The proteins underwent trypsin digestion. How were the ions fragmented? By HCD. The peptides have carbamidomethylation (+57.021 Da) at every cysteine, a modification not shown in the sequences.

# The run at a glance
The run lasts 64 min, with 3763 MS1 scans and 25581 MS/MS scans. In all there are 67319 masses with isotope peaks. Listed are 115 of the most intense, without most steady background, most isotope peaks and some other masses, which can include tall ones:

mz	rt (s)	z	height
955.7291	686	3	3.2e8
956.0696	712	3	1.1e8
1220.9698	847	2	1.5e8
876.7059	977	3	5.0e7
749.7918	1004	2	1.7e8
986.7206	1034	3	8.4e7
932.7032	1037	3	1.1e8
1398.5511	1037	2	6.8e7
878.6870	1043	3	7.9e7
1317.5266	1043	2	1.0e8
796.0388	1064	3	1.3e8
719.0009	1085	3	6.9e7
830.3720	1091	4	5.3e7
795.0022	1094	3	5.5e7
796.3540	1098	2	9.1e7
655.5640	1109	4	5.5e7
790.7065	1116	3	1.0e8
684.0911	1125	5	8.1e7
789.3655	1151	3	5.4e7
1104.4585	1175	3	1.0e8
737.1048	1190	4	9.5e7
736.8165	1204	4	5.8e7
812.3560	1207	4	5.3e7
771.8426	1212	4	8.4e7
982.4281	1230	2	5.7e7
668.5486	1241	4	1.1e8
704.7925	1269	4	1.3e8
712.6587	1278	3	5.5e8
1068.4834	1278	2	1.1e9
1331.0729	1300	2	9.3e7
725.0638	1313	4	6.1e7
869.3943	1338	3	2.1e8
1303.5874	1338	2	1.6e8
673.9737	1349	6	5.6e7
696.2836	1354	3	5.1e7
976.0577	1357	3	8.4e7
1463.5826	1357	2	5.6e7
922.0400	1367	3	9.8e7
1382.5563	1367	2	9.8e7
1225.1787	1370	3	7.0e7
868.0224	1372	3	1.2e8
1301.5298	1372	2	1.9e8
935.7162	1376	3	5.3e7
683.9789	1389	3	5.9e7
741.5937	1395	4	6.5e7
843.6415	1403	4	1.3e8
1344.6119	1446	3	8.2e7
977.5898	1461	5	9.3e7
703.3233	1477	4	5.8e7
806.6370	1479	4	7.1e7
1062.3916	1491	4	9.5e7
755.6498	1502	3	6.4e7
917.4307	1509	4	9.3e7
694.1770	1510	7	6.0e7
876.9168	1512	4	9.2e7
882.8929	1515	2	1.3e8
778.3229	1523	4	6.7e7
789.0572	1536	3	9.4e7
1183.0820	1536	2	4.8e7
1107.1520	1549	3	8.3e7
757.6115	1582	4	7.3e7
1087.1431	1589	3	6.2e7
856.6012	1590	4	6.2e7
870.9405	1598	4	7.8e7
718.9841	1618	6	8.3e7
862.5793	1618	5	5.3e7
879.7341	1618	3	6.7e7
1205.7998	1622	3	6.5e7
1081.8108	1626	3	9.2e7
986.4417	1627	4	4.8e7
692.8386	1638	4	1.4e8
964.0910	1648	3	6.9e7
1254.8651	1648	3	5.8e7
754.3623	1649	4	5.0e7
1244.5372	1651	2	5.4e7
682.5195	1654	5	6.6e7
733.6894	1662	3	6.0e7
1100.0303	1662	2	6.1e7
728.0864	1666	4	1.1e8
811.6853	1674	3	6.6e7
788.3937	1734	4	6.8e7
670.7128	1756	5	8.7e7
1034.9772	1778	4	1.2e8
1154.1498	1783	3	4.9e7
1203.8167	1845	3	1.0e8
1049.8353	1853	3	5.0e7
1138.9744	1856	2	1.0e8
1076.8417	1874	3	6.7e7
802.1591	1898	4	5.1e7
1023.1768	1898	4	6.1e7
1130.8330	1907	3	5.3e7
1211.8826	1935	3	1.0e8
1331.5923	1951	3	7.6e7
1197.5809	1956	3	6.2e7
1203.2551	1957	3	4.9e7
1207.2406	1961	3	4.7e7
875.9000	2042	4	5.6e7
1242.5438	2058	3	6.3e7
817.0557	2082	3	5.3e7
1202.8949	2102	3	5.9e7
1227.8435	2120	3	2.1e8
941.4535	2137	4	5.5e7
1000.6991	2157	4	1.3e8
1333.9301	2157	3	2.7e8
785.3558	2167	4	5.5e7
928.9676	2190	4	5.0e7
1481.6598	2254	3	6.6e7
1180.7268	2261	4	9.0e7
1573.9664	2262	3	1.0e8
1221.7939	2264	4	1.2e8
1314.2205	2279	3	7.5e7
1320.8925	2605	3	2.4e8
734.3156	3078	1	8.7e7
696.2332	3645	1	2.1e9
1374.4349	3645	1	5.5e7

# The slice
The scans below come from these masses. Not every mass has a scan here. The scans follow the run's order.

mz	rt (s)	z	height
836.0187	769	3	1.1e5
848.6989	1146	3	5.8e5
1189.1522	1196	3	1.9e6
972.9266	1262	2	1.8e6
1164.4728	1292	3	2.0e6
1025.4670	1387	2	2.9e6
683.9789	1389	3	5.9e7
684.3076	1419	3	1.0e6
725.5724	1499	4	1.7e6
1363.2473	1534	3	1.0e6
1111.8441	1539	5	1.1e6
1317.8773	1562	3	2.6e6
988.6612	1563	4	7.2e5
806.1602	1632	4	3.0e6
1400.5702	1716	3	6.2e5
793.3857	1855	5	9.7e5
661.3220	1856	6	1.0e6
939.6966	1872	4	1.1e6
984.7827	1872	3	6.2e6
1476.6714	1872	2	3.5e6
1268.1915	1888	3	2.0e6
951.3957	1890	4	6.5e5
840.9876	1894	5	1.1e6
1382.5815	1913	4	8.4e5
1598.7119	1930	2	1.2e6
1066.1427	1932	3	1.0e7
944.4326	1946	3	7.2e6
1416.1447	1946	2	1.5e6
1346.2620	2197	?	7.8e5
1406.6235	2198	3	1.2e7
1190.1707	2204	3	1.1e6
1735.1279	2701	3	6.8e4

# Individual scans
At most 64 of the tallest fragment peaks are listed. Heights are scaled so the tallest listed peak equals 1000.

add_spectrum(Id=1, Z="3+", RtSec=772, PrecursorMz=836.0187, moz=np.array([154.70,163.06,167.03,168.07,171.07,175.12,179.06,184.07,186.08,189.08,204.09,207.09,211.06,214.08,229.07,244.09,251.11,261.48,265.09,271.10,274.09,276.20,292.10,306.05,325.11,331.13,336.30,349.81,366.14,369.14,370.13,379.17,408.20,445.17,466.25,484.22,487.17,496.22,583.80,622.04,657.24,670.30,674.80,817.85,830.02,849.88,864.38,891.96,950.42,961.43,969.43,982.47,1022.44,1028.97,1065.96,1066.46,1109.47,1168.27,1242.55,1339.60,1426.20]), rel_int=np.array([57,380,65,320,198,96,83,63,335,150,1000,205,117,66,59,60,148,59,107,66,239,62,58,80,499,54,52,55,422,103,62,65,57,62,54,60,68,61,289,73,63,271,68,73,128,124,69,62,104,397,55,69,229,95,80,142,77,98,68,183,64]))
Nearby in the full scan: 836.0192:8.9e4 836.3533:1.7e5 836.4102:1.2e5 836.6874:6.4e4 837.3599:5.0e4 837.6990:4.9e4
Ranking:
  GSGSSSGSSNSGSQPGSHPGSQSGSGER | 90%
Matched peaks:
175.12 → y1
184.07 → b3-H2O
271.10 → b4-H2O
379.17 → PGSH internal
445.17 → b6-H2O
670.30 → y14²⁺
830.02 → parent-H2O³⁺
849.88 → y18²⁺
864.38 → y9
950.42 → y20²⁺
961.43 → y10
1022.44 → y22²⁺
1065.96 → y23²⁺
1066.46 → y23²⁺ isotope
1109.47 → y24²⁺
1242.55 → y13
1339.60 → y14

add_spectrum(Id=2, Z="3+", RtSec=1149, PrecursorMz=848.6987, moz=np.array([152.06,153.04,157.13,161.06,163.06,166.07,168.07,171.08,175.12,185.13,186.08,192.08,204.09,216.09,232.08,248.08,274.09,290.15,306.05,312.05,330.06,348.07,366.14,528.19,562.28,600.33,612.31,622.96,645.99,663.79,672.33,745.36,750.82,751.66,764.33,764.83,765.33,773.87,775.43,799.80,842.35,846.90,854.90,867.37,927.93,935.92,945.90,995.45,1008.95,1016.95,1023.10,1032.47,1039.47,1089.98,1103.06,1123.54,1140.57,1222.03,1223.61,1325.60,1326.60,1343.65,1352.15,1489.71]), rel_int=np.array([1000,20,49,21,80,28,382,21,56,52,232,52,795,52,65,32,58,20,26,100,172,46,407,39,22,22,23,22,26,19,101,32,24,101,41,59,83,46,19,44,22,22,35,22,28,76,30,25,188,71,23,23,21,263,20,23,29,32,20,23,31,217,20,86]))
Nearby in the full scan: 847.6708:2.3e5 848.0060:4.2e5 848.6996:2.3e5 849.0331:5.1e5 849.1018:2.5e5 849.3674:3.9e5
Ranking:
  NNHTASILDR carrying about 1404 Da of N-glycan of unsettled composition | 90%
Matched peaks:
168.07 → ox HexNAc-2H2O
175.12 → y1
186.08 → ox HexNAc-H2O
204.09 → ox HexNAc
290.15 → y2
366.14 → ox HexHexNAc
528.19 → ox Hex2HexNAc
672.33 → Y1²⁺
745.36 → Y1+Fuc²⁺
773.87 → Y2²⁺
775.43 → y7
846.90 → Y2+Fuc²⁺
854.90 → Y3²⁺
935.92 → Y4²⁺
1016.95 → Y5²⁺
1140.57 → Y0
1343.65 → Y1
1489.71 → Y1+Fuc

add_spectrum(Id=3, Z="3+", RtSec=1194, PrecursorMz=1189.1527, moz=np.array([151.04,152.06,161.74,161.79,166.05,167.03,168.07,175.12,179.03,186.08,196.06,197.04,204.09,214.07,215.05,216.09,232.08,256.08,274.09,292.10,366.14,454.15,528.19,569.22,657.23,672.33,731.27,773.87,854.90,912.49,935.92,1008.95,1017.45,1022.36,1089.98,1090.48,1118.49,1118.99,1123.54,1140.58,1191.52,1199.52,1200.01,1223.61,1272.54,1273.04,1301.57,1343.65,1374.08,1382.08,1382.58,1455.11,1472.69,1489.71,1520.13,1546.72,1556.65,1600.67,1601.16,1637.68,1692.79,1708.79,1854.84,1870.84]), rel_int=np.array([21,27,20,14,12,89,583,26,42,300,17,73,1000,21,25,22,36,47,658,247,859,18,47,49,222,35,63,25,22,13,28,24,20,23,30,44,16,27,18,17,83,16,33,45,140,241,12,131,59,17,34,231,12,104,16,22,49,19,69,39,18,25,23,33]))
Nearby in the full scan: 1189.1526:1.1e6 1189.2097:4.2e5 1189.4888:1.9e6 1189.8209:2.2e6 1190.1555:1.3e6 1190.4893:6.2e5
Ranking:
  NN(+2424.87)HTASILDR | 90%
Matched peaks:
168.07 → ox HexNAc-2H2O
175.12 → y1
186.08 → ox HexNAc-H2O
204.09 → ox HexNAc
274.09 → ox NeuAc-H2O
292.10 → ox NeuAc
366.14 → ox HexHexNAc
528.19 → ox Hex2HexNAc
657.23 → ox HexHexNAcNeuAc
672.33 → Y1²⁺
773.87 → Y2²⁺
854.90 → Y3²⁺
912.49 → y8
935.92 → Y4²⁺
1140.58 → Y0
1343.65 → Y1
1489.71 → Y1+Fuc
1546.72 → Y2
1692.79 → Y2+Fuc
1708.79 → Y3
1870.84 → Y4

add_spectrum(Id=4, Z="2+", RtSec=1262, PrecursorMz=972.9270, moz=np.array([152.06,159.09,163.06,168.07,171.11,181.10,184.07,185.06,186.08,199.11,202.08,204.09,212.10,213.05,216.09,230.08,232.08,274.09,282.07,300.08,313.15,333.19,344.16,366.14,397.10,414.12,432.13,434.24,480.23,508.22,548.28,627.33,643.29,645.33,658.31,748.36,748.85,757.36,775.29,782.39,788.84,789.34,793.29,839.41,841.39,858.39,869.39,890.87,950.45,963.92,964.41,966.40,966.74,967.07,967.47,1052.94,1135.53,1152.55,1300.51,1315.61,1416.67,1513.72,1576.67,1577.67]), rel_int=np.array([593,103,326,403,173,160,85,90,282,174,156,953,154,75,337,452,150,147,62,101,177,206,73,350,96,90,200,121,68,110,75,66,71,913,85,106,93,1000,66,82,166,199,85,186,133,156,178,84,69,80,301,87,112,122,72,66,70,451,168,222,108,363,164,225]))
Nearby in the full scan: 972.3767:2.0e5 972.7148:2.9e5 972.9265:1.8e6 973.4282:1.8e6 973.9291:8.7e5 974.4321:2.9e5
Ranking:
  NDSDPTYGQQGHPNTWK | 99%
Matched peaks:
159.09 → imm(W)
171.11 → PT-CO internal
181.10 → PT-H2O internal
199.11 → PT internal
202.08 → a2
212.10 → PN internal
213.05 → b2-NH3
230.08 → b2
300.08 → b3-NH3
313.15 → PNT internal
333.19 → y2
414.12 → b4-H2O
432.13 → b4
434.24 → y3
548.28 → y4
627.33 → y5-H2O
645.33 → y5
658.31 → y11²⁺
748.36 → y13-H2O²⁺
748.85 → y13-NH3²⁺
757.36 → y13²⁺
775.29 → b7-H2O
782.39 → y6
793.29 → b7
839.41 → y7
858.39 → y15²⁺
890.87 → b16-H2O²⁺
950.45 → y8-NH3
963.92 → parent-H2O²⁺
964.41 → parent-NH3²⁺
967.47 → y8
1135.53 → y10-NH3
1152.55 → y10
1300.51 → b12
1315.61 → y11
1416.67 → y12
1513.72 → y13

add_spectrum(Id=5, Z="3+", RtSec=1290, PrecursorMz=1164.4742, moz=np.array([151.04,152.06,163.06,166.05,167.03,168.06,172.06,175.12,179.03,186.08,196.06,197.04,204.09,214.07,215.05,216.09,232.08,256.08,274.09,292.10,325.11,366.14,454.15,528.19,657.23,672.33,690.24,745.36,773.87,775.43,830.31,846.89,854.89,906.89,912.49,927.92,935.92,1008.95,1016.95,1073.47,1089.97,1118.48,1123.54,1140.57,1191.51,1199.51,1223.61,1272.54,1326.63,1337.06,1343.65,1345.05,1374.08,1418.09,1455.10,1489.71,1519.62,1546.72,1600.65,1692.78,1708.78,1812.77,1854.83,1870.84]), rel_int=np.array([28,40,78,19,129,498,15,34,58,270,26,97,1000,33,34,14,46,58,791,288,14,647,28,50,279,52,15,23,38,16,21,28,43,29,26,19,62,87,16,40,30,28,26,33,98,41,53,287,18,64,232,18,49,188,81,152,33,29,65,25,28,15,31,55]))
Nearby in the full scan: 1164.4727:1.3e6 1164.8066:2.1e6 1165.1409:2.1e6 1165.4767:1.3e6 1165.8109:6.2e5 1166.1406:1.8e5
Ranking:
  NN(+2350.83)HTASILDR | 90%
Matched peaks:
168.06 → ox HexNAc-2H2O
175.12 → y1
186.08 → ox HexNAc-H2O
204.09 → ox HexNAc
274.09 → ox NeuAc-H2O
292.10 → ox NeuAc
366.14 → ox HexHexNAc
528.19 → ox Hex2HexNAc
657.23 → ox HexHexNAcNeuAc
672.33 → Y1²⁺
745.36 → Y1+Fuc²⁺
773.87 → Y2²⁺
775.43 → y7
846.89 → Y2+Fuc²⁺
854.89 → Y3²⁺
912.49 → y8
935.92 → Y4²⁺
1016.95 → Y5²⁺
1140.57 → Y0
1343.65 → Y1
1489.71 → Y1+Fuc
1546.72 → Y2
1692.78 → Y2+Fuc
1708.78 → Y3
1870.84 → Y4

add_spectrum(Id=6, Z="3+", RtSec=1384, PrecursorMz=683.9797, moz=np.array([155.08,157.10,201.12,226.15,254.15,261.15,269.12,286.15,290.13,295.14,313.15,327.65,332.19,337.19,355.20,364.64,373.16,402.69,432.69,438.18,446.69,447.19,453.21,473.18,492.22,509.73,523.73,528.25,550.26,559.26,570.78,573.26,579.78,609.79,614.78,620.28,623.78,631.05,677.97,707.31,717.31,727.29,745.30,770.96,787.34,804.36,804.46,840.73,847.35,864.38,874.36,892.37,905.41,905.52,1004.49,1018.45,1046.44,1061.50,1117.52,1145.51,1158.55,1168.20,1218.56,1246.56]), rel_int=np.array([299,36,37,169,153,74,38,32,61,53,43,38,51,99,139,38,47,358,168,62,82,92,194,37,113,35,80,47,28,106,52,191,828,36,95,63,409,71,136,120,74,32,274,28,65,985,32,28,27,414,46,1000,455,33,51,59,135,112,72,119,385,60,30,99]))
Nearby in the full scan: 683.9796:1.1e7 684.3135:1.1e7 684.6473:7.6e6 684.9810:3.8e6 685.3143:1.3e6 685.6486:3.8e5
Ranking:
  ERQNCGFPGVTPSQCANK | 99%
Matched peaks:
155.08 → PG internal
157.10 → GV internal
201.12 → VT internal
254.15 → PGV internal
261.15 → y2
269.12 → b2-NH3
286.15 → b2
295.14 → PSQ-H2O internal
313.15 → PSQ internal
332.19 → y3
355.20 → PGVT internal
364.64 → b6-NH3²⁺
373.16 → b6²⁺
402.69 → y7²⁺
438.18 → b7-NH3²⁺
446.69 → b7²⁺
447.19 → b7²⁺ isotope
453.21 → y8²⁺
473.18 → PSQC internal
492.22 → y4
523.73 → b9²⁺
528.25 → b4
570.78 → y11-H2O²⁺
573.26 → b10²⁺
579.78 → y11²⁺
614.78 → b11-H2O²⁺
620.28 → y5
623.78 → b11²⁺
677.97 → parent-H2O³⁺
707.31 → y6
717.31 → a6
727.29 → b6-H2O
745.30 → b6
787.34 → y7-NH3
804.36 → y7
864.38 → a7
874.36 → b7-H2O
892.37 → b7
905.41 → y8
1004.49 → y9
1018.45 → a9
1046.44 → b9
1061.50 → y10
1117.52 → a10
1145.51 → b10
1158.55 → y11
1218.56 → a11
1246.56 → b11

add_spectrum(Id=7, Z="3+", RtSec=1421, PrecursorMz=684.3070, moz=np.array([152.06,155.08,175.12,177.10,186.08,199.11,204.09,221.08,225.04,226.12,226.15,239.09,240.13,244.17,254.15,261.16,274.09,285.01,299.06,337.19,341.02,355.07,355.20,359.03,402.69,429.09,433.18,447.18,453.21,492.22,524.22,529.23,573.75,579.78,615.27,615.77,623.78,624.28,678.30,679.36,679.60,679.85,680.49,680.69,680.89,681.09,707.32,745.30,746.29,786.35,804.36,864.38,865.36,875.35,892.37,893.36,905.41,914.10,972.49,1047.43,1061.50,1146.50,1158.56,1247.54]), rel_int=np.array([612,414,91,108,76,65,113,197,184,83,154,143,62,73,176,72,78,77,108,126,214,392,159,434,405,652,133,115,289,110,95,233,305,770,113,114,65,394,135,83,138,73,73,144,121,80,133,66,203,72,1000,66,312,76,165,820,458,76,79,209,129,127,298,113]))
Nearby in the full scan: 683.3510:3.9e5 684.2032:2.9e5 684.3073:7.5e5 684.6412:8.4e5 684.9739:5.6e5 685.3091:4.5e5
Relative to scan 6, this peptide measures about 0.98 Da heavier. The peaks in common include scan 6's y6, y7, y7²⁺, y8, y8²⁺, y10, y11 and y11²⁺. Shifted by that mass, divided by the ion's charge: that scan's b4 to 529.23, b6 to 746.29, b7 to 893.36, b7²⁺ to 447.18, b9 to 1047.43.
Ranking:
  ERQN(+0.98)CGFPGVTPSQCANK | 90%
  ERQ(+0.98)NCGFPGVTPSQCANK | 10%
The fragments leave the site open.
Matched peaks (top candidate):
155.08 → PG internal
199.11 → TP internal
254.15 → PGV internal
261.16 → y2
355.20 → PGVT internal
402.69 → y7²⁺
447.18 → b7²⁺
453.21 → y8²⁺
492.22 → y4
524.22 → b9²⁺
529.23 → b4
573.75 → b10²⁺
579.78 → y11²⁺
615.27 → b11-H2O²⁺
615.77 → b11-NH3²⁺
624.28 → b11²⁺
678.30 → parent-H2O³⁺
707.32 → y6
746.29 → b6
786.35 → y7-H2O
804.36 → y7
865.36 → a7
875.35 → b7-H2O
893.36 → b7
905.41 → y8
1047.43 → b9
1061.50 → y10
1146.50 → b10
1158.56 → y11
1247.54 → b11

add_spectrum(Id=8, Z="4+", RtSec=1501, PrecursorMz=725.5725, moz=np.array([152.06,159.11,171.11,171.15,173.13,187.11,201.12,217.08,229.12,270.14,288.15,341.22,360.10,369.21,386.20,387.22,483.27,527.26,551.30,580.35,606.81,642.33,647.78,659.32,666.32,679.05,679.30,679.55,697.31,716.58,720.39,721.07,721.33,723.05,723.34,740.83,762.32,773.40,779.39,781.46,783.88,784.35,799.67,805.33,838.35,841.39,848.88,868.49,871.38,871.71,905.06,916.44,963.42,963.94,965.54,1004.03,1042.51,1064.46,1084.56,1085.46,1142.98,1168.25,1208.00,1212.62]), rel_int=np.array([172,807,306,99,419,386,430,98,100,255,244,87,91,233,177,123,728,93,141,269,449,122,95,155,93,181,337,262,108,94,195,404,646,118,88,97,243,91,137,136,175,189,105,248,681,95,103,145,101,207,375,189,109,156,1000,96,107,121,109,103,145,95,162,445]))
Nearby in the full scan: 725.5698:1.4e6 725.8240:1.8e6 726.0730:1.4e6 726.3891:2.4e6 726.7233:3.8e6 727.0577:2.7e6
Ranking:
  SVTVVEDDEDEDGDDLLHHHHVSGSR | 99%
Matched peaks:
159.11 → a2
173.13 → VT-CO internal
187.11 → b2
201.12 → VT internal
229.12 → VE internal
270.14 → b3-H2O
288.15 → b3
360.10 → EDD internal
369.21 → b4-H2O
387.22 → b4
527.26 → y9²⁺
642.33 → y6
679.05 → y24⁴⁺
679.30 → y24⁴⁺ isotope
679.55 → y24⁴⁺ 2nd isotope
721.07 → parent-H2O⁴⁺
721.33 → parent-H2O⁴⁺ isotope
762.32 → y20³⁺
779.39 → y7
783.88 → y14²⁺
805.33 → y21³⁺
838.35 → y22³⁺
841.39 → y15²⁺
871.38 → y23³⁺
871.71 → y23³⁺ isotope
905.06 → y24³⁺
916.44 → y8
963.42 → y17²⁺
1085.46 → y19²⁺
1142.98 → y20²⁺

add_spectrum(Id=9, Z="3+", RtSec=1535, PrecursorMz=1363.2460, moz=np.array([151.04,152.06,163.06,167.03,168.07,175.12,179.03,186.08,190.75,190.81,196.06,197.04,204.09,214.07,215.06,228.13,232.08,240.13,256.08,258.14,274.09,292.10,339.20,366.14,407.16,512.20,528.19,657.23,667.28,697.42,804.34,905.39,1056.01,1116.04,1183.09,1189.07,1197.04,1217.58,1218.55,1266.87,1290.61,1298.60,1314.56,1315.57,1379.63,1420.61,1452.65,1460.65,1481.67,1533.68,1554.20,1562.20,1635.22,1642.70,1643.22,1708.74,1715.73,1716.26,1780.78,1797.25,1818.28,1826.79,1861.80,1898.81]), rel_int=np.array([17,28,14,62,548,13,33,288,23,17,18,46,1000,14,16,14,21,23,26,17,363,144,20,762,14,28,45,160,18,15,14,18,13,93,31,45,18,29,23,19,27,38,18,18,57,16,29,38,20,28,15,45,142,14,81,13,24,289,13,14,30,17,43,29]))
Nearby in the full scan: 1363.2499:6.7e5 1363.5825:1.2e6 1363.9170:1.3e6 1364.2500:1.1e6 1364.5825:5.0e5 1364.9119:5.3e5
Ranking:
  VASVININPN(+2059.73)TTHSTGSCR | 90%
Matched peaks:
168.07 → ox HexNAc-2H2O
175.12 → y1
186.08 → ox HexNAc-H2O
204.09 → ox HexNAc
228.13 → IN internal
240.13 → b3-H2O
258.14 → b3
274.09 → ox NeuAc-H2O
292.10 → ox NeuAc
339.20 → b4-H2O
366.14 → ox HexHexNAc
512.20 → ox HexHexNAcFuc
528.19 → ox Hex2HexNAc
657.23 → ox HexHexNAcNeuAc
667.28 → y6
697.42 → b7
804.34 → y7
905.39 → y8
1116.04 → Y1²⁺
1189.07 → Y1+Fuc²⁺
1217.58 → Y2²⁺
1290.61 → Y2+Fuc²⁺
1298.60 → Y3²⁺
1314.56 → y12-NH3
1315.57 → y12-NH3 isotope
1379.63 → Y4²⁺
1460.65 → Y5²⁺

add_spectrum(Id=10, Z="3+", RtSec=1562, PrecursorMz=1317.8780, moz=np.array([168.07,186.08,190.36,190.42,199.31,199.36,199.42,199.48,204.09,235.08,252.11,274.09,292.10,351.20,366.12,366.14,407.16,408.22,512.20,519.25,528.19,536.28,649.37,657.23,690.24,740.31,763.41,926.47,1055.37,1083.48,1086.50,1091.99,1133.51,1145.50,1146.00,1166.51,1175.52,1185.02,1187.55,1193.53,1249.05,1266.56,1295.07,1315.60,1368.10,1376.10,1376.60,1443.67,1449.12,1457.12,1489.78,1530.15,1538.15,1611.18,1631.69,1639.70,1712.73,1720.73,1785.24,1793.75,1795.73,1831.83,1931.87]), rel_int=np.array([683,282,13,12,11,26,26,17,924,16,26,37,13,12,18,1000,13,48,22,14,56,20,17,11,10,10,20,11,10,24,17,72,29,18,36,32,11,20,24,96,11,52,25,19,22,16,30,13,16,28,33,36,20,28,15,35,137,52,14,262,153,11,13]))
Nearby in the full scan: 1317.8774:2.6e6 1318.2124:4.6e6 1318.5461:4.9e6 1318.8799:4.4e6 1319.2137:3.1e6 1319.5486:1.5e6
Ranking:
  NHTCNLQQTCYNLQGGFK carrying about 1769 Da of N-glycan of unsettled composition | 90%
Matched peaks:
168.07 → ox HexNAc-2H2O
186.08 → ox HexNAc-H2O
204.09 → ox HexNAc
235.08 → b2-NH3
252.11 → b2
351.20 → y3
366.14 → ox HexHexNAc
408.22 → y4
512.20 → ox HexHexNAcFuc
519.25 → y5-NH3
528.19 → ox Hex2HexNAc
536.28 → y5
649.37 → y6
740.31 → b6
763.41 → y7
926.47 → y8
1086.50 → y9
1091.99 → Y0²⁺
1187.55 → y10
1193.53 → Y1²⁺
1266.56 → Y1+Fuc²⁺
1295.07 → Y2²⁺
1315.60 → y11
1368.10 → Y2+Fuc²⁺
1376.10 → Y3²⁺
1376.60 → Y3²⁺ isotope
1443.67 → y12
1457.12 → Y4²⁺
1538.15 → Y5²⁺
1931.87 → y16

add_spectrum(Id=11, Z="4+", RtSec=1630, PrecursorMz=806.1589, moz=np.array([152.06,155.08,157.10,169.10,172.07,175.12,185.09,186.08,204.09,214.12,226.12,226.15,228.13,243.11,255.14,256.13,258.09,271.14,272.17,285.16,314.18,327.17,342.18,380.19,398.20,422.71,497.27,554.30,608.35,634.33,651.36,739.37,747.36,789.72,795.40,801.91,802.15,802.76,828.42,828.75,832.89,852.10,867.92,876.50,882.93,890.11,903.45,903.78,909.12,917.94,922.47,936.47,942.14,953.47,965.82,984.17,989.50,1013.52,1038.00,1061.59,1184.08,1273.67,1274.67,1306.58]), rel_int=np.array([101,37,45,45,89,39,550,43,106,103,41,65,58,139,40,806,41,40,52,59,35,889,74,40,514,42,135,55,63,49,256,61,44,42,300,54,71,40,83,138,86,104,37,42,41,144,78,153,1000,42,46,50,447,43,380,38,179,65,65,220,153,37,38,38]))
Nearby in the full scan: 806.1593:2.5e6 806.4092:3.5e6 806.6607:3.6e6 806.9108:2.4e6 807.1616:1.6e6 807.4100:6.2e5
Ranking:
  (+42.01)-AAAAAVGNAVPCGARPCGVRPDGQPKPGPQPR | 99%
Matched peaks:
155.08 → PG internal
157.10 → a2
172.07 → GN internal
175.12 → y1
185.09 → b2
214.12 → AAA internal
226.12 → QP internal
226.15 → PK internal
228.13 → a3
243.11 → GNA internal
255.14 → y2-NH3
256.13 → b3
258.09 → PC internal
271.14 → VGN internal
272.17 → y2
285.16 → NAV internal
327.17 → b4
342.18 → AVGN internal
380.19 → b5-H2O
398.20 → b5
497.27 → b6
554.30 → b7
634.33 → y6-NH3
651.36 → y6
739.37 → b9
795.40 → y22³⁺
801.91 → parent-NH3⁴⁺
802.15 → parent-NH3⁴⁺ isotope
828.42 → y23³⁺
828.75 → y23³⁺ isotope
852.10 → y24³⁺
876.50 → y8
890.11 → b27³⁺
909.12 → b28³⁺
942.14 → y27³⁺
965.82 → y28³⁺
989.50 → y29³⁺
1061.59 → y10
1184.08 → y22-NH3²⁺
1273.67 → y12
1274.67 → y12 isotope

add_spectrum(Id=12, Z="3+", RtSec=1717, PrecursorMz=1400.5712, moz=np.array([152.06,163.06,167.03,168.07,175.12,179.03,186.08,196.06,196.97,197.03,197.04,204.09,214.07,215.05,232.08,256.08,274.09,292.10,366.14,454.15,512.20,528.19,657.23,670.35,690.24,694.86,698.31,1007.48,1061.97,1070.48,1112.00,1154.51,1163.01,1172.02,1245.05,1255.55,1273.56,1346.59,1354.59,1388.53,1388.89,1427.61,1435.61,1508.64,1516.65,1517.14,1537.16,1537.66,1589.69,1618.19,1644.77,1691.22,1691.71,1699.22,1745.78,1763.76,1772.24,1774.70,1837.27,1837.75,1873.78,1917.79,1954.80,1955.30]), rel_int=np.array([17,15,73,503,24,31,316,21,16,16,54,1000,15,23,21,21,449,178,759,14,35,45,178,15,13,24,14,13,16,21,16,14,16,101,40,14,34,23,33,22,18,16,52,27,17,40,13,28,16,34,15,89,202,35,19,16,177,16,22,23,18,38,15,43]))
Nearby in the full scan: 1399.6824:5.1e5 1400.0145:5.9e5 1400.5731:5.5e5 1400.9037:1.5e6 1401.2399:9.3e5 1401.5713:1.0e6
Ranking: none found

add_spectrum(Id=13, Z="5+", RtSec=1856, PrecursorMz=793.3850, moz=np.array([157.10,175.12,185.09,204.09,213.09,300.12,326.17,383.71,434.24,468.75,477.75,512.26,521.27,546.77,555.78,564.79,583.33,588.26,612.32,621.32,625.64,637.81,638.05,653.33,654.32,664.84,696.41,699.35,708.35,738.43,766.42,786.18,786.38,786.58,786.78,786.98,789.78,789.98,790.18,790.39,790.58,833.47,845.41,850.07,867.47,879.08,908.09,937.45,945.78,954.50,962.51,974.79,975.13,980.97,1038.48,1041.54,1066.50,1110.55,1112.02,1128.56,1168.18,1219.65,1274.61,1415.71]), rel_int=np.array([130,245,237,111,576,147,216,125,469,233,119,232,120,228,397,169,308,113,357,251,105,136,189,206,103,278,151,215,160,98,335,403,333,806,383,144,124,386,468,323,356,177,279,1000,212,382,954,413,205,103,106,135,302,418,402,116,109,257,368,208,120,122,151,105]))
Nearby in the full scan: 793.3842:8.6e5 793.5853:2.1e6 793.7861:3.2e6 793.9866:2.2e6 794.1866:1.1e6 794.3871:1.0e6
Ranking:
  RPPSQSLTSSSLSSPDIFDSPSPEEDKEEHISLAHR | 98%
Matched peaks:
157.10 → PS-CO internal
175.12 → y1
185.09 → PS internal
213.09 → PD internal
300.12 → SPD internal
326.17 → PDI internal
383.71 → b7²⁺
434.24 → b8²⁺
468.75 → b9-H2O²⁺
477.75 → b9²⁺
512.26 → b10-H2O²⁺
521.27 → b10²⁺
555.78 → b11-H2O²⁺
564.79 → b11²⁺
583.33 → y5
588.26 → PDIFD internal
612.32 → b12-H2O²⁺
621.32 → b12²⁺
653.33 → b6
664.84 → b13²⁺
696.41 → y6
699.35 → b14-H2O²⁺
708.35 → b14²⁺
738.43 → a7
766.42 → b7
789.78 → parent-H2O⁵⁺
789.98 → parent-NH3⁵⁺
790.18 → parent-NH3⁵⁺ isotope
790.39 → parent-NH3⁵⁺ 2nd isotope
790.58 → parent-NH3⁵⁺ 3rd isotope
833.47 → y7
845.41 → y14²⁺
850.07 → y22³⁺
867.47 → b8
879.08 → y23³⁺
908.09 → y24³⁺
937.45 → y16²⁺
945.78 → y25³⁺
954.50 → b9
962.51 → y8
974.79 → y26³⁺
975.13 → y26³⁺ isotope
980.97 → y17²⁺
1038.48 → y18²⁺
1041.54 → b10
1066.50 → y29³⁺
1110.55 → b11-H2O
1112.02 → y19²⁺
1128.56 → b11
1219.65 → y10
1415.71 → b14

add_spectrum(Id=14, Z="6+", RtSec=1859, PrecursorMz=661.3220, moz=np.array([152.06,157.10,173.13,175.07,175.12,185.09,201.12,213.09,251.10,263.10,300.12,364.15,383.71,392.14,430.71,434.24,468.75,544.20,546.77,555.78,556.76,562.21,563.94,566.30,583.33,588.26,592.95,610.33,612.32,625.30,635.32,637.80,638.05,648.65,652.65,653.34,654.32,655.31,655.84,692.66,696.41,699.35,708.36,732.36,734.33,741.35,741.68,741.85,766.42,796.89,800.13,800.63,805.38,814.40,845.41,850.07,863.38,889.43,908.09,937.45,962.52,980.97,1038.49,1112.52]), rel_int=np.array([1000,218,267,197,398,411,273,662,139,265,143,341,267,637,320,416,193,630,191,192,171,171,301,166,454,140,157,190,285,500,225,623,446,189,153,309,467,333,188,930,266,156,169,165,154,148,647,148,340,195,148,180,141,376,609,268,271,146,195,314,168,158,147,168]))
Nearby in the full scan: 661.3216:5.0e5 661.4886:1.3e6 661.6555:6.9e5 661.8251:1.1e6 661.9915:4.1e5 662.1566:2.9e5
The same neutral mass as scan 13, at another charge and at about the same time. The peaks in common include scan 13's y6, y8, y14²⁺, y16²⁺, y17²⁺, y18²⁺, y22³⁺ and y24³⁺.
Ranking:
  RPPSQSLTSSSLSSPDIFDSPSPEEDKEEHISLAHR | 99%
Matched peaks:
157.10 → PS-CO internal
173.13 → SL-CO internal
175.07 → SS internal
175.12 → y1
185.09 → PS internal
201.12 → SL internal
213.09 → PD internal
263.10 → FD internal
300.12 → SPD internal
383.71 → b7²⁺
434.24 → b8²⁺
468.75 → b9-H2O²⁺
555.78 → b11-H2O²⁺
563.94 → y14³⁺
566.30 → b5
583.33 → y5
588.26 → PDIFD internal
592.95 → y15³⁺
610.33 → y10²⁺
612.32 → b12-H2O²⁺
625.30 → y16³⁺
635.32 → b6-H2O
653.34 → b6
654.32 → y17³⁺
655.84 → b13-H2O²⁺
692.66 → y18³⁺
696.41 → y6
699.35 → b14-H2O²⁺
708.36 → b14²⁺
732.36 → y12²⁺
741.68 → y19³⁺
766.42 → b7
796.89 → y13²⁺
805.38 → b16-H2O²⁺
814.40 → b16²⁺
845.41 → y14²⁺
850.07 → y22³⁺
908.09 → y24³⁺
937.45 → y16²⁺
962.52 → y8
980.97 → y17²⁺
1038.49 → y18²⁺

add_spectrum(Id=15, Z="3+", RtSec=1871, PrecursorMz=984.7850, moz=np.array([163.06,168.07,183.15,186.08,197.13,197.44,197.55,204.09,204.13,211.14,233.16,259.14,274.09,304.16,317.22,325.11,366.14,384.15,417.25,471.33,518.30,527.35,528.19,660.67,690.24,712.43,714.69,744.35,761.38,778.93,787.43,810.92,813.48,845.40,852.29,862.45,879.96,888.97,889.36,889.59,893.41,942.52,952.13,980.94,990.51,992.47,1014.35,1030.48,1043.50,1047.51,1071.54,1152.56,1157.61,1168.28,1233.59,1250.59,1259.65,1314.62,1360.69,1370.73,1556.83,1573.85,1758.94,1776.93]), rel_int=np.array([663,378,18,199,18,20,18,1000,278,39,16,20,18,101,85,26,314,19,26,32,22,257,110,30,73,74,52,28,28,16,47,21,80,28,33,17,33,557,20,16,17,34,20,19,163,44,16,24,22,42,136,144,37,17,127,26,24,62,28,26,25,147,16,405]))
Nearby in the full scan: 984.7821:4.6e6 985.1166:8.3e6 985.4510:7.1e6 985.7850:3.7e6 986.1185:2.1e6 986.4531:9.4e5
Ranking:
  GVFITN(+1378.48)ETGQPLIGK | 90%
Matched peaks:
168.07 → ox HexNAc-2H2O
183.15 → PL-CO internal
186.08 → ox HexNAc-H2O
204.09 → ox HexNAc
204.13 → y2
211.14 → PL internal
304.16 → b3
317.22 → y3
366.14 → ox HexHexNAc
417.25 → b4
518.30 → b5
527.35 → y5
528.19 → ox Hex2HexNAc
660.67 → Y2³⁺
712.43 → y7
714.69 → Y3³⁺
744.35 → b7-NH3
761.38 → b7
787.43 → Y0²⁺
813.48 → y8
845.40 → b8-NH3
888.97 → Y1²⁺
942.52 → y9
990.51 → Y2²⁺
1030.48 → b10-NH3
1047.51 → b10
1071.54 → Y3²⁺
1152.56 → Y4²⁺
1157.61 → y11
1233.59 → Y5²⁺
1370.73 → b13
1573.85 → Y0
1776.93 → Y1

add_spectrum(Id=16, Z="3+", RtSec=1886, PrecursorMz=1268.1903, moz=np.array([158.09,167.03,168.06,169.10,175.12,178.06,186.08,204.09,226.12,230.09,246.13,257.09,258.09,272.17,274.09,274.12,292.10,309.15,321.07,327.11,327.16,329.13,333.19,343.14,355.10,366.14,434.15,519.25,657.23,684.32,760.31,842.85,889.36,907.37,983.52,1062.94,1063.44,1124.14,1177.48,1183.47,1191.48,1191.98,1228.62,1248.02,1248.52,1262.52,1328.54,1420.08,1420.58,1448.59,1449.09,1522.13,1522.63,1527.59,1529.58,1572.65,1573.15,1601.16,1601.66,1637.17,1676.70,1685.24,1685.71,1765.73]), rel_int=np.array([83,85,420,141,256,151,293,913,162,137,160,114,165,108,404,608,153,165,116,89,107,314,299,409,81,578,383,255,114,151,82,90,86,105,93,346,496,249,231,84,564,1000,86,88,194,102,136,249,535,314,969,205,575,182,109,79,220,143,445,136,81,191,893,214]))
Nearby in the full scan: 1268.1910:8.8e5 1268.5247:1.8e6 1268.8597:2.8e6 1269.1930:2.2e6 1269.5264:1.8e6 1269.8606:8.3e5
Ranking:
  LCCPAGTFGPSCLPCPGGTERPCGGYGQCEGEGTR | 90%
Matched peaks:
158.09 → y1-NH3
175.12 → y1
226.12 → PAG internal
246.13 → a2
274.12 → b2
327.16 → PAGT internal
329.13 → CPA internal
333.19 → y3
434.15 → b3
519.25 → y5
760.31 → b7
889.36 → b8-H2O
907.37 → b8
1062.94 → y20²⁺
1063.44 → y20²⁺ isotope
1191.48 → y22²⁺
1191.98 → y22²⁺ isotope
1248.02 → y23²⁺
1248.52 → y23²⁺ isotope
1262.52 → parent-NH3³⁺
1420.08 → y26²⁺
1420.58 → y26²⁺ isotope
1448.59 → y27²⁺
1449.09 → y27²⁺ isotope
1522.13 → y28²⁺
1522.63 → y28²⁺ isotope
1527.59 → y14
1572.65 → y29²⁺
1573.15 → y29²⁺ isotope
1601.16 → y30²⁺
1601.66 → y30²⁺ isotope
1676.70 → y32-NH3²⁺

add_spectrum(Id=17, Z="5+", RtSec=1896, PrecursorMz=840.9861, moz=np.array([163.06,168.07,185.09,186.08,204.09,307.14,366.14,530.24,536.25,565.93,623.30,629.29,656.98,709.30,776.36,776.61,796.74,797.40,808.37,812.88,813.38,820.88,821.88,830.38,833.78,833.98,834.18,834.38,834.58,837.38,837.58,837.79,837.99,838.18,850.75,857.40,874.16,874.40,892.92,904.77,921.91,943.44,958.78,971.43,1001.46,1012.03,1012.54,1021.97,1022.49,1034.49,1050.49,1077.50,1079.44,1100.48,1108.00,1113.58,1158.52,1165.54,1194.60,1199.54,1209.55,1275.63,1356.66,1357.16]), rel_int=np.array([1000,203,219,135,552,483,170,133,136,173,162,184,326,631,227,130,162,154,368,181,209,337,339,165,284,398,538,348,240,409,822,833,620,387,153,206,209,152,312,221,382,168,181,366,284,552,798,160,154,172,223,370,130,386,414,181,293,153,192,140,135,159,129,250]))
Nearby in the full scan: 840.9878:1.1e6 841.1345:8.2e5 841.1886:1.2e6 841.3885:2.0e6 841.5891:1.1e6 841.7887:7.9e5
Ranking:
  EEGKQQEKPEGAETTAATTN(+0.98)GSLSDPSKEVEYVCELCK | 90%
Matched peaks:
185.09 → PS internal
307.14 → y2
629.29 → b18³⁺
709.30 → y5
808.37 → y6
812.88 → b15-H2O²⁺
813.38 → b15-NH3²⁺
820.88 → y13²⁺
821.88 → b15²⁺
837.38 → parent-H2O⁵⁺
837.58 → parent-NH3⁵⁺
837.79 → parent-NH3⁵⁺ isotope
837.99 → parent-NH3⁵⁺ 2nd isotope
838.18 → parent-NH3⁵⁺ 3rd isotope
857.40 → b16²⁺
892.92 → b17²⁺
921.91 → y15²⁺
943.44 → b18²⁺
971.43 → y7
1001.46 → b29³⁺
1021.97 → y17²⁺
1034.49 → b30³⁺
1050.49 → y18²⁺
1077.50 → b31³⁺
1100.48 → y8
1108.00 → y19²⁺
1158.52 → y20²⁺
1165.54 → b10-H2O
1199.54 → y9

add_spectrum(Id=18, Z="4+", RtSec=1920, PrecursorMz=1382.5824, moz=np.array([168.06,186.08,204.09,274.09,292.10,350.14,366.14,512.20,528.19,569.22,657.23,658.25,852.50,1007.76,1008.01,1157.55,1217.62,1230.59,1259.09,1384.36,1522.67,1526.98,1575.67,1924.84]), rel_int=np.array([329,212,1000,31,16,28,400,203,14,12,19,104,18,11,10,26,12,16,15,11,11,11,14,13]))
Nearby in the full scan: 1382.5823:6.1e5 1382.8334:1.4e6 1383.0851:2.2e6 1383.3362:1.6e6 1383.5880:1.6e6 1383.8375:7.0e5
Ranking: no peptide assigned

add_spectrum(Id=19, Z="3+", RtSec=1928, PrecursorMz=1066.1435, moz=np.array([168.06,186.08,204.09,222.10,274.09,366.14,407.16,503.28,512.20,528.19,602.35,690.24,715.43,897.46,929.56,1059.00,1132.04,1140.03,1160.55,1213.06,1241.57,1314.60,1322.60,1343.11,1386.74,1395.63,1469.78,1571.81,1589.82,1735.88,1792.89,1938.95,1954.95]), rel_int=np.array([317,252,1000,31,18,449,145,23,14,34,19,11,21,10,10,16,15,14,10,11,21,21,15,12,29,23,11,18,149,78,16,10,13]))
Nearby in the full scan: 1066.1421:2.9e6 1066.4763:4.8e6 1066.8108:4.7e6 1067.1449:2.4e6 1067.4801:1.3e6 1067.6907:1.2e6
Ranking:
  EVN(+1809.67)DTLLVNELK | 90%
Matched peaks:
168.06 → ox HexNAc-2H2O
186.08 → ox HexNAc-H2O
204.09 → ox HexNAc
366.14 → ox HexHexNAc
503.28 → y4
512.20 → ox HexHexNAcFuc
528.19 → ox Hex2HexNAc
602.35 → y5
715.43 → y6
929.56 → y8
1059.00 → Y4²⁺
1140.03 → Y5²⁺
1386.74 → Y0
1589.82 → Y1
1735.88 → Y1+Fuc
1792.89 → Y2
1938.95 → Y2+Fuc
1954.95 → Y3

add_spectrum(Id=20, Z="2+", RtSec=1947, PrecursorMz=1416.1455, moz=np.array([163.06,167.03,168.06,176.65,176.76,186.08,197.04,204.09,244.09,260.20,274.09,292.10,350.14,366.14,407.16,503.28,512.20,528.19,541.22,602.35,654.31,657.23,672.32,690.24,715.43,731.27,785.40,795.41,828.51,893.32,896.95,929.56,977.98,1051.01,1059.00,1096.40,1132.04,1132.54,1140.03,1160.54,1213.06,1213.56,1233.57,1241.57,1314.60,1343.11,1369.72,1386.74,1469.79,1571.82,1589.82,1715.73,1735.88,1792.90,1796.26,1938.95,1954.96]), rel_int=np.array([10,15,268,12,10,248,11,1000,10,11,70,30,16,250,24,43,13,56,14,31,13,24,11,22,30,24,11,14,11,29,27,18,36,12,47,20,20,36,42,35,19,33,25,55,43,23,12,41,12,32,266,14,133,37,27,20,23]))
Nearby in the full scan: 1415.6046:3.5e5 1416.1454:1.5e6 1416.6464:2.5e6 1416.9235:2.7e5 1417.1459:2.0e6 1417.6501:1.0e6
Ranking:
  EVNDTLLVNELK carrying about 1445 Da of N-glycan of unsettled composition | 90%
Matched peaks:
168.06 → ox HexNAc-2H2O
186.08 → ox HexNAc-H2O
204.09 → ox HexNAc
244.09 → NE internal
260.20 → y2
366.14 → ox HexHexNAc
503.28 → y4
512.20 → ox HexHexNAcFuc
528.19 → ox Hex2HexNAc
541.22 → b5-H2O
602.35 → y5
654.31 → b6-H2O
672.32 → b6
715.43 → y6
785.40 → b7
795.41 → Y1²⁺
828.51 → y7
896.95 → Y2²⁺
929.56 → y8
977.98 → Y3²⁺
1059.00 → Y4²⁺
1140.03 → Y5²⁺
1386.74 → Y0
1589.82 → Y1
1735.88 → Y1+Fuc
1792.90 → Y2
1938.95 → Y2+Fuc
1954.96 → Y3

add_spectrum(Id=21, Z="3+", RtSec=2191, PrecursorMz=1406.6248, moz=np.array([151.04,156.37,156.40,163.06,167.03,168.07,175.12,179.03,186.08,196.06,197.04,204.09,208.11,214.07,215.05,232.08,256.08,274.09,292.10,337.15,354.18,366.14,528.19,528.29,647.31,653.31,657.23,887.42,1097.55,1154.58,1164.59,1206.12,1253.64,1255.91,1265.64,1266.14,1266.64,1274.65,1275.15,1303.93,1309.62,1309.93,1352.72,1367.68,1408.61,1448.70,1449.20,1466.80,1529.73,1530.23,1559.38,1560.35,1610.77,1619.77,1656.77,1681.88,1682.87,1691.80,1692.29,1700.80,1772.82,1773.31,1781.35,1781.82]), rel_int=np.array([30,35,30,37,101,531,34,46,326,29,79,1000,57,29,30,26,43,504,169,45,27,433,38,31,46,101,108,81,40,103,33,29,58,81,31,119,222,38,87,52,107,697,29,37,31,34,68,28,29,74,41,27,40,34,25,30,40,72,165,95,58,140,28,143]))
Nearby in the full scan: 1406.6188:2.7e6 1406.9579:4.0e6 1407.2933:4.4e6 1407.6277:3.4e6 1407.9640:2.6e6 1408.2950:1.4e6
Ranking: no reliable match

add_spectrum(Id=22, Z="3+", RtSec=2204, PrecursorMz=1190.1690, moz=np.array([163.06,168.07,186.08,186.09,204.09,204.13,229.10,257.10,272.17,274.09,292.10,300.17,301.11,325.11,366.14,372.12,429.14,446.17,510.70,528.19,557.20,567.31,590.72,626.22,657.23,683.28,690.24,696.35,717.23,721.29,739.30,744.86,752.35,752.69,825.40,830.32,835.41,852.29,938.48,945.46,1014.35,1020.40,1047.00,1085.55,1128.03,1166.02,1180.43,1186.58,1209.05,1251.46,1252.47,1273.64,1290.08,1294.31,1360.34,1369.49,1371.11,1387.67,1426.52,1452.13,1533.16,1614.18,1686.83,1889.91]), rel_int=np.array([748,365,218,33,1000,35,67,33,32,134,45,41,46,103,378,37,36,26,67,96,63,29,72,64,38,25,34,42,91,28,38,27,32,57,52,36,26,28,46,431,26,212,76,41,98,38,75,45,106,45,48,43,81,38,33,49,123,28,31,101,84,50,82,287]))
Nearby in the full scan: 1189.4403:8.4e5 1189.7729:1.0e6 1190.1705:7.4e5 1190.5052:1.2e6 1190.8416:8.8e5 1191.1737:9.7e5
Ranking:
  LWNSTFLEEYSAVK, glycosylated (about 1882 Da of glycan, composition uncertain) | 90%
Matched peaks:
168.07 → ox HexNAc-2H2O
186.08 → ox HexNAc-H2O
204.09 → ox HexNAc
272.17 → a2
274.09 → ox NeuAc-H2O
292.10 → ox NeuAc
300.17 → b2
366.14 → ox HexHexNAc
528.19 → ox Hex2HexNAc
567.31 → y5
657.23 → ox HexHexNAcNeuAc
696.35 → y6
752.35 → Y3³⁺
752.69 → Y3³⁺ isotope
825.40 → y7
938.48 → y8
945.46 → Y1²⁺
1047.00 → Y2²⁺
1085.55 → y9
1128.03 → Y3²⁺
1209.05 → Y4²⁺
1273.64 → y11
1290.08 → Y5²⁺
1387.67 → y12
1686.83 → Y0
1889.91 → Y1

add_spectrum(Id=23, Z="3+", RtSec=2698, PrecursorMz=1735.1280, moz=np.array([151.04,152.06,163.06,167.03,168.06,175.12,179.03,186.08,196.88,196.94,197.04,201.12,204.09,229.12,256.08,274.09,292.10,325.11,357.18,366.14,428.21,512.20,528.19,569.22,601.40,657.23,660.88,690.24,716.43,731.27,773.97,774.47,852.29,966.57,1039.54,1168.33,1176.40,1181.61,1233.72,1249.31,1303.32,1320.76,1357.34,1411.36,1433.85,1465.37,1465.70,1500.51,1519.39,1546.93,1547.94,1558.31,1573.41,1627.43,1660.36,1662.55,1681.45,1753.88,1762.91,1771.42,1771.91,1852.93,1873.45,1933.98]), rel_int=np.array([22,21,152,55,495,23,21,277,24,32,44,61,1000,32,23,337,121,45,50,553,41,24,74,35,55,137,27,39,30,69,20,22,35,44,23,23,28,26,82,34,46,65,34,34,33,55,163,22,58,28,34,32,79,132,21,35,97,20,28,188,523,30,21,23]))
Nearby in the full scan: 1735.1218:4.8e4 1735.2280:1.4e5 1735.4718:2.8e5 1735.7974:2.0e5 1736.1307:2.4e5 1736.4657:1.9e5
Ranking: unassigned

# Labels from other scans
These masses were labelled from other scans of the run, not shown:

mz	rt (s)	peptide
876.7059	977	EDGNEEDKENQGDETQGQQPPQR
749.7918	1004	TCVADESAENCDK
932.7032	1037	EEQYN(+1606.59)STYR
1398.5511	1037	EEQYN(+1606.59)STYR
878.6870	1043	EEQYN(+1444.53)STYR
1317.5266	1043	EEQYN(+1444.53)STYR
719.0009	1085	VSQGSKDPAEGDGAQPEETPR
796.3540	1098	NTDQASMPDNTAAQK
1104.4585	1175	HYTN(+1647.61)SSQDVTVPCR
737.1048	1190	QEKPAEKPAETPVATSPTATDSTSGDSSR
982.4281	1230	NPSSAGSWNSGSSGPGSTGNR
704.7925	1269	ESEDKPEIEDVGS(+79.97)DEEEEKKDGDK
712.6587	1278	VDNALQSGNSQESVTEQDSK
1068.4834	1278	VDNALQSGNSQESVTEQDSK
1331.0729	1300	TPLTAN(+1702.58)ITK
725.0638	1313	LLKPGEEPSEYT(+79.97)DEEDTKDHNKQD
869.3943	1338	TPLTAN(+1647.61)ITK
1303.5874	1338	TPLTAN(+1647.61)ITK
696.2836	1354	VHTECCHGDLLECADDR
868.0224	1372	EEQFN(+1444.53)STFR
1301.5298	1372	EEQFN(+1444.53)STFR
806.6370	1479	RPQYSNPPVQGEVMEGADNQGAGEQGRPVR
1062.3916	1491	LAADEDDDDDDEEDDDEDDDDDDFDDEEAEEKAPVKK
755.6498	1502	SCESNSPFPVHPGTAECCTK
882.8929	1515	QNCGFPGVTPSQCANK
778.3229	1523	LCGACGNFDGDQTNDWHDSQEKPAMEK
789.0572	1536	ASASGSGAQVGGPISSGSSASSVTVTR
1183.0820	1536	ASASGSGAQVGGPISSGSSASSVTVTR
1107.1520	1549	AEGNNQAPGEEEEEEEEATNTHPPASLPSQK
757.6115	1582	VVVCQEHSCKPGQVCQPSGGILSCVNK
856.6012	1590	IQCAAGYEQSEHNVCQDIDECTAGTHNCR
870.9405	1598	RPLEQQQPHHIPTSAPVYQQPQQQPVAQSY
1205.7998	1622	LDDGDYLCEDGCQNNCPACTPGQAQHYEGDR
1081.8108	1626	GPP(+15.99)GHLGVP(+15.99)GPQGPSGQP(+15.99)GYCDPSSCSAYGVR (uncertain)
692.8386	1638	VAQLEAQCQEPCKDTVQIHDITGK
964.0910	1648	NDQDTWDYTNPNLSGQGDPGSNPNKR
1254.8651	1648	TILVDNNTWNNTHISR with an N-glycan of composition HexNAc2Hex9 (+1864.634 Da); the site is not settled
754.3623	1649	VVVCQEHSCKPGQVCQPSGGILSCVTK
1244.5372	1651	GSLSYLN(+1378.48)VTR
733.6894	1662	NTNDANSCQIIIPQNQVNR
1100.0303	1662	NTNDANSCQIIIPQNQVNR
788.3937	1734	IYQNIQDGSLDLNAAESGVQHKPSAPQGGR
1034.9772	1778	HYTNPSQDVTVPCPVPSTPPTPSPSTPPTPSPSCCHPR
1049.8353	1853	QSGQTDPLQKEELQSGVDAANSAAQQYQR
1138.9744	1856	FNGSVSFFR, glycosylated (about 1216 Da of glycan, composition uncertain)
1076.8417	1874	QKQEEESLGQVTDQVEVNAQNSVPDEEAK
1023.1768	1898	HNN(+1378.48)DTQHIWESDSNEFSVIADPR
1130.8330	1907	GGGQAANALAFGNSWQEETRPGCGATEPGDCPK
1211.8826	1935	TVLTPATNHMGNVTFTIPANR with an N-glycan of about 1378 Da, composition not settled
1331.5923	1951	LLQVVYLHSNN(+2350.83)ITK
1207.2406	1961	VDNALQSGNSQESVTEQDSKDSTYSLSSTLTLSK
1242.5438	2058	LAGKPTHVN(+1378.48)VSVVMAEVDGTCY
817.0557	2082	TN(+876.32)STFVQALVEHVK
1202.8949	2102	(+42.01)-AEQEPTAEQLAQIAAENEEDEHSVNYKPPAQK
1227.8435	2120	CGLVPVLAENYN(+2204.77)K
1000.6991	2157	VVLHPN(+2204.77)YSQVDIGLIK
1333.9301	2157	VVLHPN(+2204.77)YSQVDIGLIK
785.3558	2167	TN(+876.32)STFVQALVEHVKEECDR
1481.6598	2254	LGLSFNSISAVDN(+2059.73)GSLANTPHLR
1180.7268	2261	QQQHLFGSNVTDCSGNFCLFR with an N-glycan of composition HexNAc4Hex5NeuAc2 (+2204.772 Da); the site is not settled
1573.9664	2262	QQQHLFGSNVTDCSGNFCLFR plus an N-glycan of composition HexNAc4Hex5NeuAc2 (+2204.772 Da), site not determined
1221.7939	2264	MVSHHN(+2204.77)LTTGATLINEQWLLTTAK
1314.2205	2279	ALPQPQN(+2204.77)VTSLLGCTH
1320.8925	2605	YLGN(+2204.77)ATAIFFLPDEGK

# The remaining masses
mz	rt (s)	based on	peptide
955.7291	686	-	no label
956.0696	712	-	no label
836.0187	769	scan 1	GSGSSSGSSNSGSQPGSHPGSQSGSGER
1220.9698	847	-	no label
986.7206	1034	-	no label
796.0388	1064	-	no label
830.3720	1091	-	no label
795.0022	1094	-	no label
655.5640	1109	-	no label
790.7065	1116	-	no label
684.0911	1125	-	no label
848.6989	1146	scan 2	NNHTASILDR plus an N-glycan near 1404 Da; its composition is open
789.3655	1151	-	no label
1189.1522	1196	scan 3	NN(+2424.87)HTASILDR
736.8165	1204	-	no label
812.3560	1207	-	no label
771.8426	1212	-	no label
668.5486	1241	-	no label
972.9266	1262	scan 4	NDSDPTYGQQGHPNTWK
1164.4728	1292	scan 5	NN(+2350.83)HTASILDR
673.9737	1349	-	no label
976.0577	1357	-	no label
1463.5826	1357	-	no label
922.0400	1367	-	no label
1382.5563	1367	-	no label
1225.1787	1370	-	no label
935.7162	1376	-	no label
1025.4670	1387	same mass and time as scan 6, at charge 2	ERQNCGFPGVTPSQCANK
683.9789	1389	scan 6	ERQNCGFPGVTPSQCANK
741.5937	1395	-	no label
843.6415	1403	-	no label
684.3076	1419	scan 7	ERQN(+0.98)CGFPGVTPSQCANK (site uncertain)
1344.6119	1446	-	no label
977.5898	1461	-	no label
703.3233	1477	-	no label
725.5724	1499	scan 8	SVTVVEDDEDEDGDDLLHHHHVSGSR
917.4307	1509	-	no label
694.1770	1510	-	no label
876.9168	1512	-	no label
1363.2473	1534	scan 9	VASVININPN(+2059.73)TTHSTGSCR
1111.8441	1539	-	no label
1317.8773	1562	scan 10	NHTCNLQQTCYNLQGGFK carrying about 1769 Da of N-glycan of unsettled composition
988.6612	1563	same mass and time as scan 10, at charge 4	NHTCNLQQTCYNLQGGFK, glycosylated (about 1769 Da of glycan, composition uncertain)
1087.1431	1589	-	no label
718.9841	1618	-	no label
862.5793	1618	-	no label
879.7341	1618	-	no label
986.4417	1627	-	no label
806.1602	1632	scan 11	(+42.01)-AAAAAVGNAVPCGARPCGVRPDGQPKPGPQPR
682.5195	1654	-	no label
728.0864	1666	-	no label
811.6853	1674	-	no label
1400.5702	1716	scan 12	no label
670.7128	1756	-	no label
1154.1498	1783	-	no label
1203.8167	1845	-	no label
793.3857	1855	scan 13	RPPSQSLTSSSLSSPDIFDSPSPEEDKEEHISLAHR
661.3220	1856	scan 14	RPPSQSLTSSSLSSPDIFDSPSPEEDKEEHISLAHR
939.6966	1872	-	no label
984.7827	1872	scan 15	GVFITN(+1378.48)ETGQPLIGK
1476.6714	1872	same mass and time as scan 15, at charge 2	GVFITN(+1378.48)ETGQPLIGK
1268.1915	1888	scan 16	LCCPAGTFGPSCLPCPGGTERPCGGYGQCEGEGTR
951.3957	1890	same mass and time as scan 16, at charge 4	LCCPAGTFGPSCLPCPGGTERPCGGYGQCEGEGTR
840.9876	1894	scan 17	EEGKQQEKPEGAETTAATTN(+0.98)GSLSDPSKEVEYVCELCK
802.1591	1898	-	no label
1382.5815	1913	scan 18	no label
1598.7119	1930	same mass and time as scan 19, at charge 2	EVN(+1809.67)DTLLVNELK
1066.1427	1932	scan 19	EVN(+1809.67)DTLLVNELK
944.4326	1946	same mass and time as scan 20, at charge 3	EVNDTLLVNELK carrying about 1445 Da of N-glycan of unsettled composition
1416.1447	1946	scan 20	EVNDTLLVNELK with an N-glycan of about 1445 Da, composition not settled
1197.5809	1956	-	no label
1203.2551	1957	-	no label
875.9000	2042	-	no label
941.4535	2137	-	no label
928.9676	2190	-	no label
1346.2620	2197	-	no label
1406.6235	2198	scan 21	no label
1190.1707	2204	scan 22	LWNSTFLEEYSAVK with an N-glycan of about 1882 Da, composition not settled
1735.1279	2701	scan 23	no label
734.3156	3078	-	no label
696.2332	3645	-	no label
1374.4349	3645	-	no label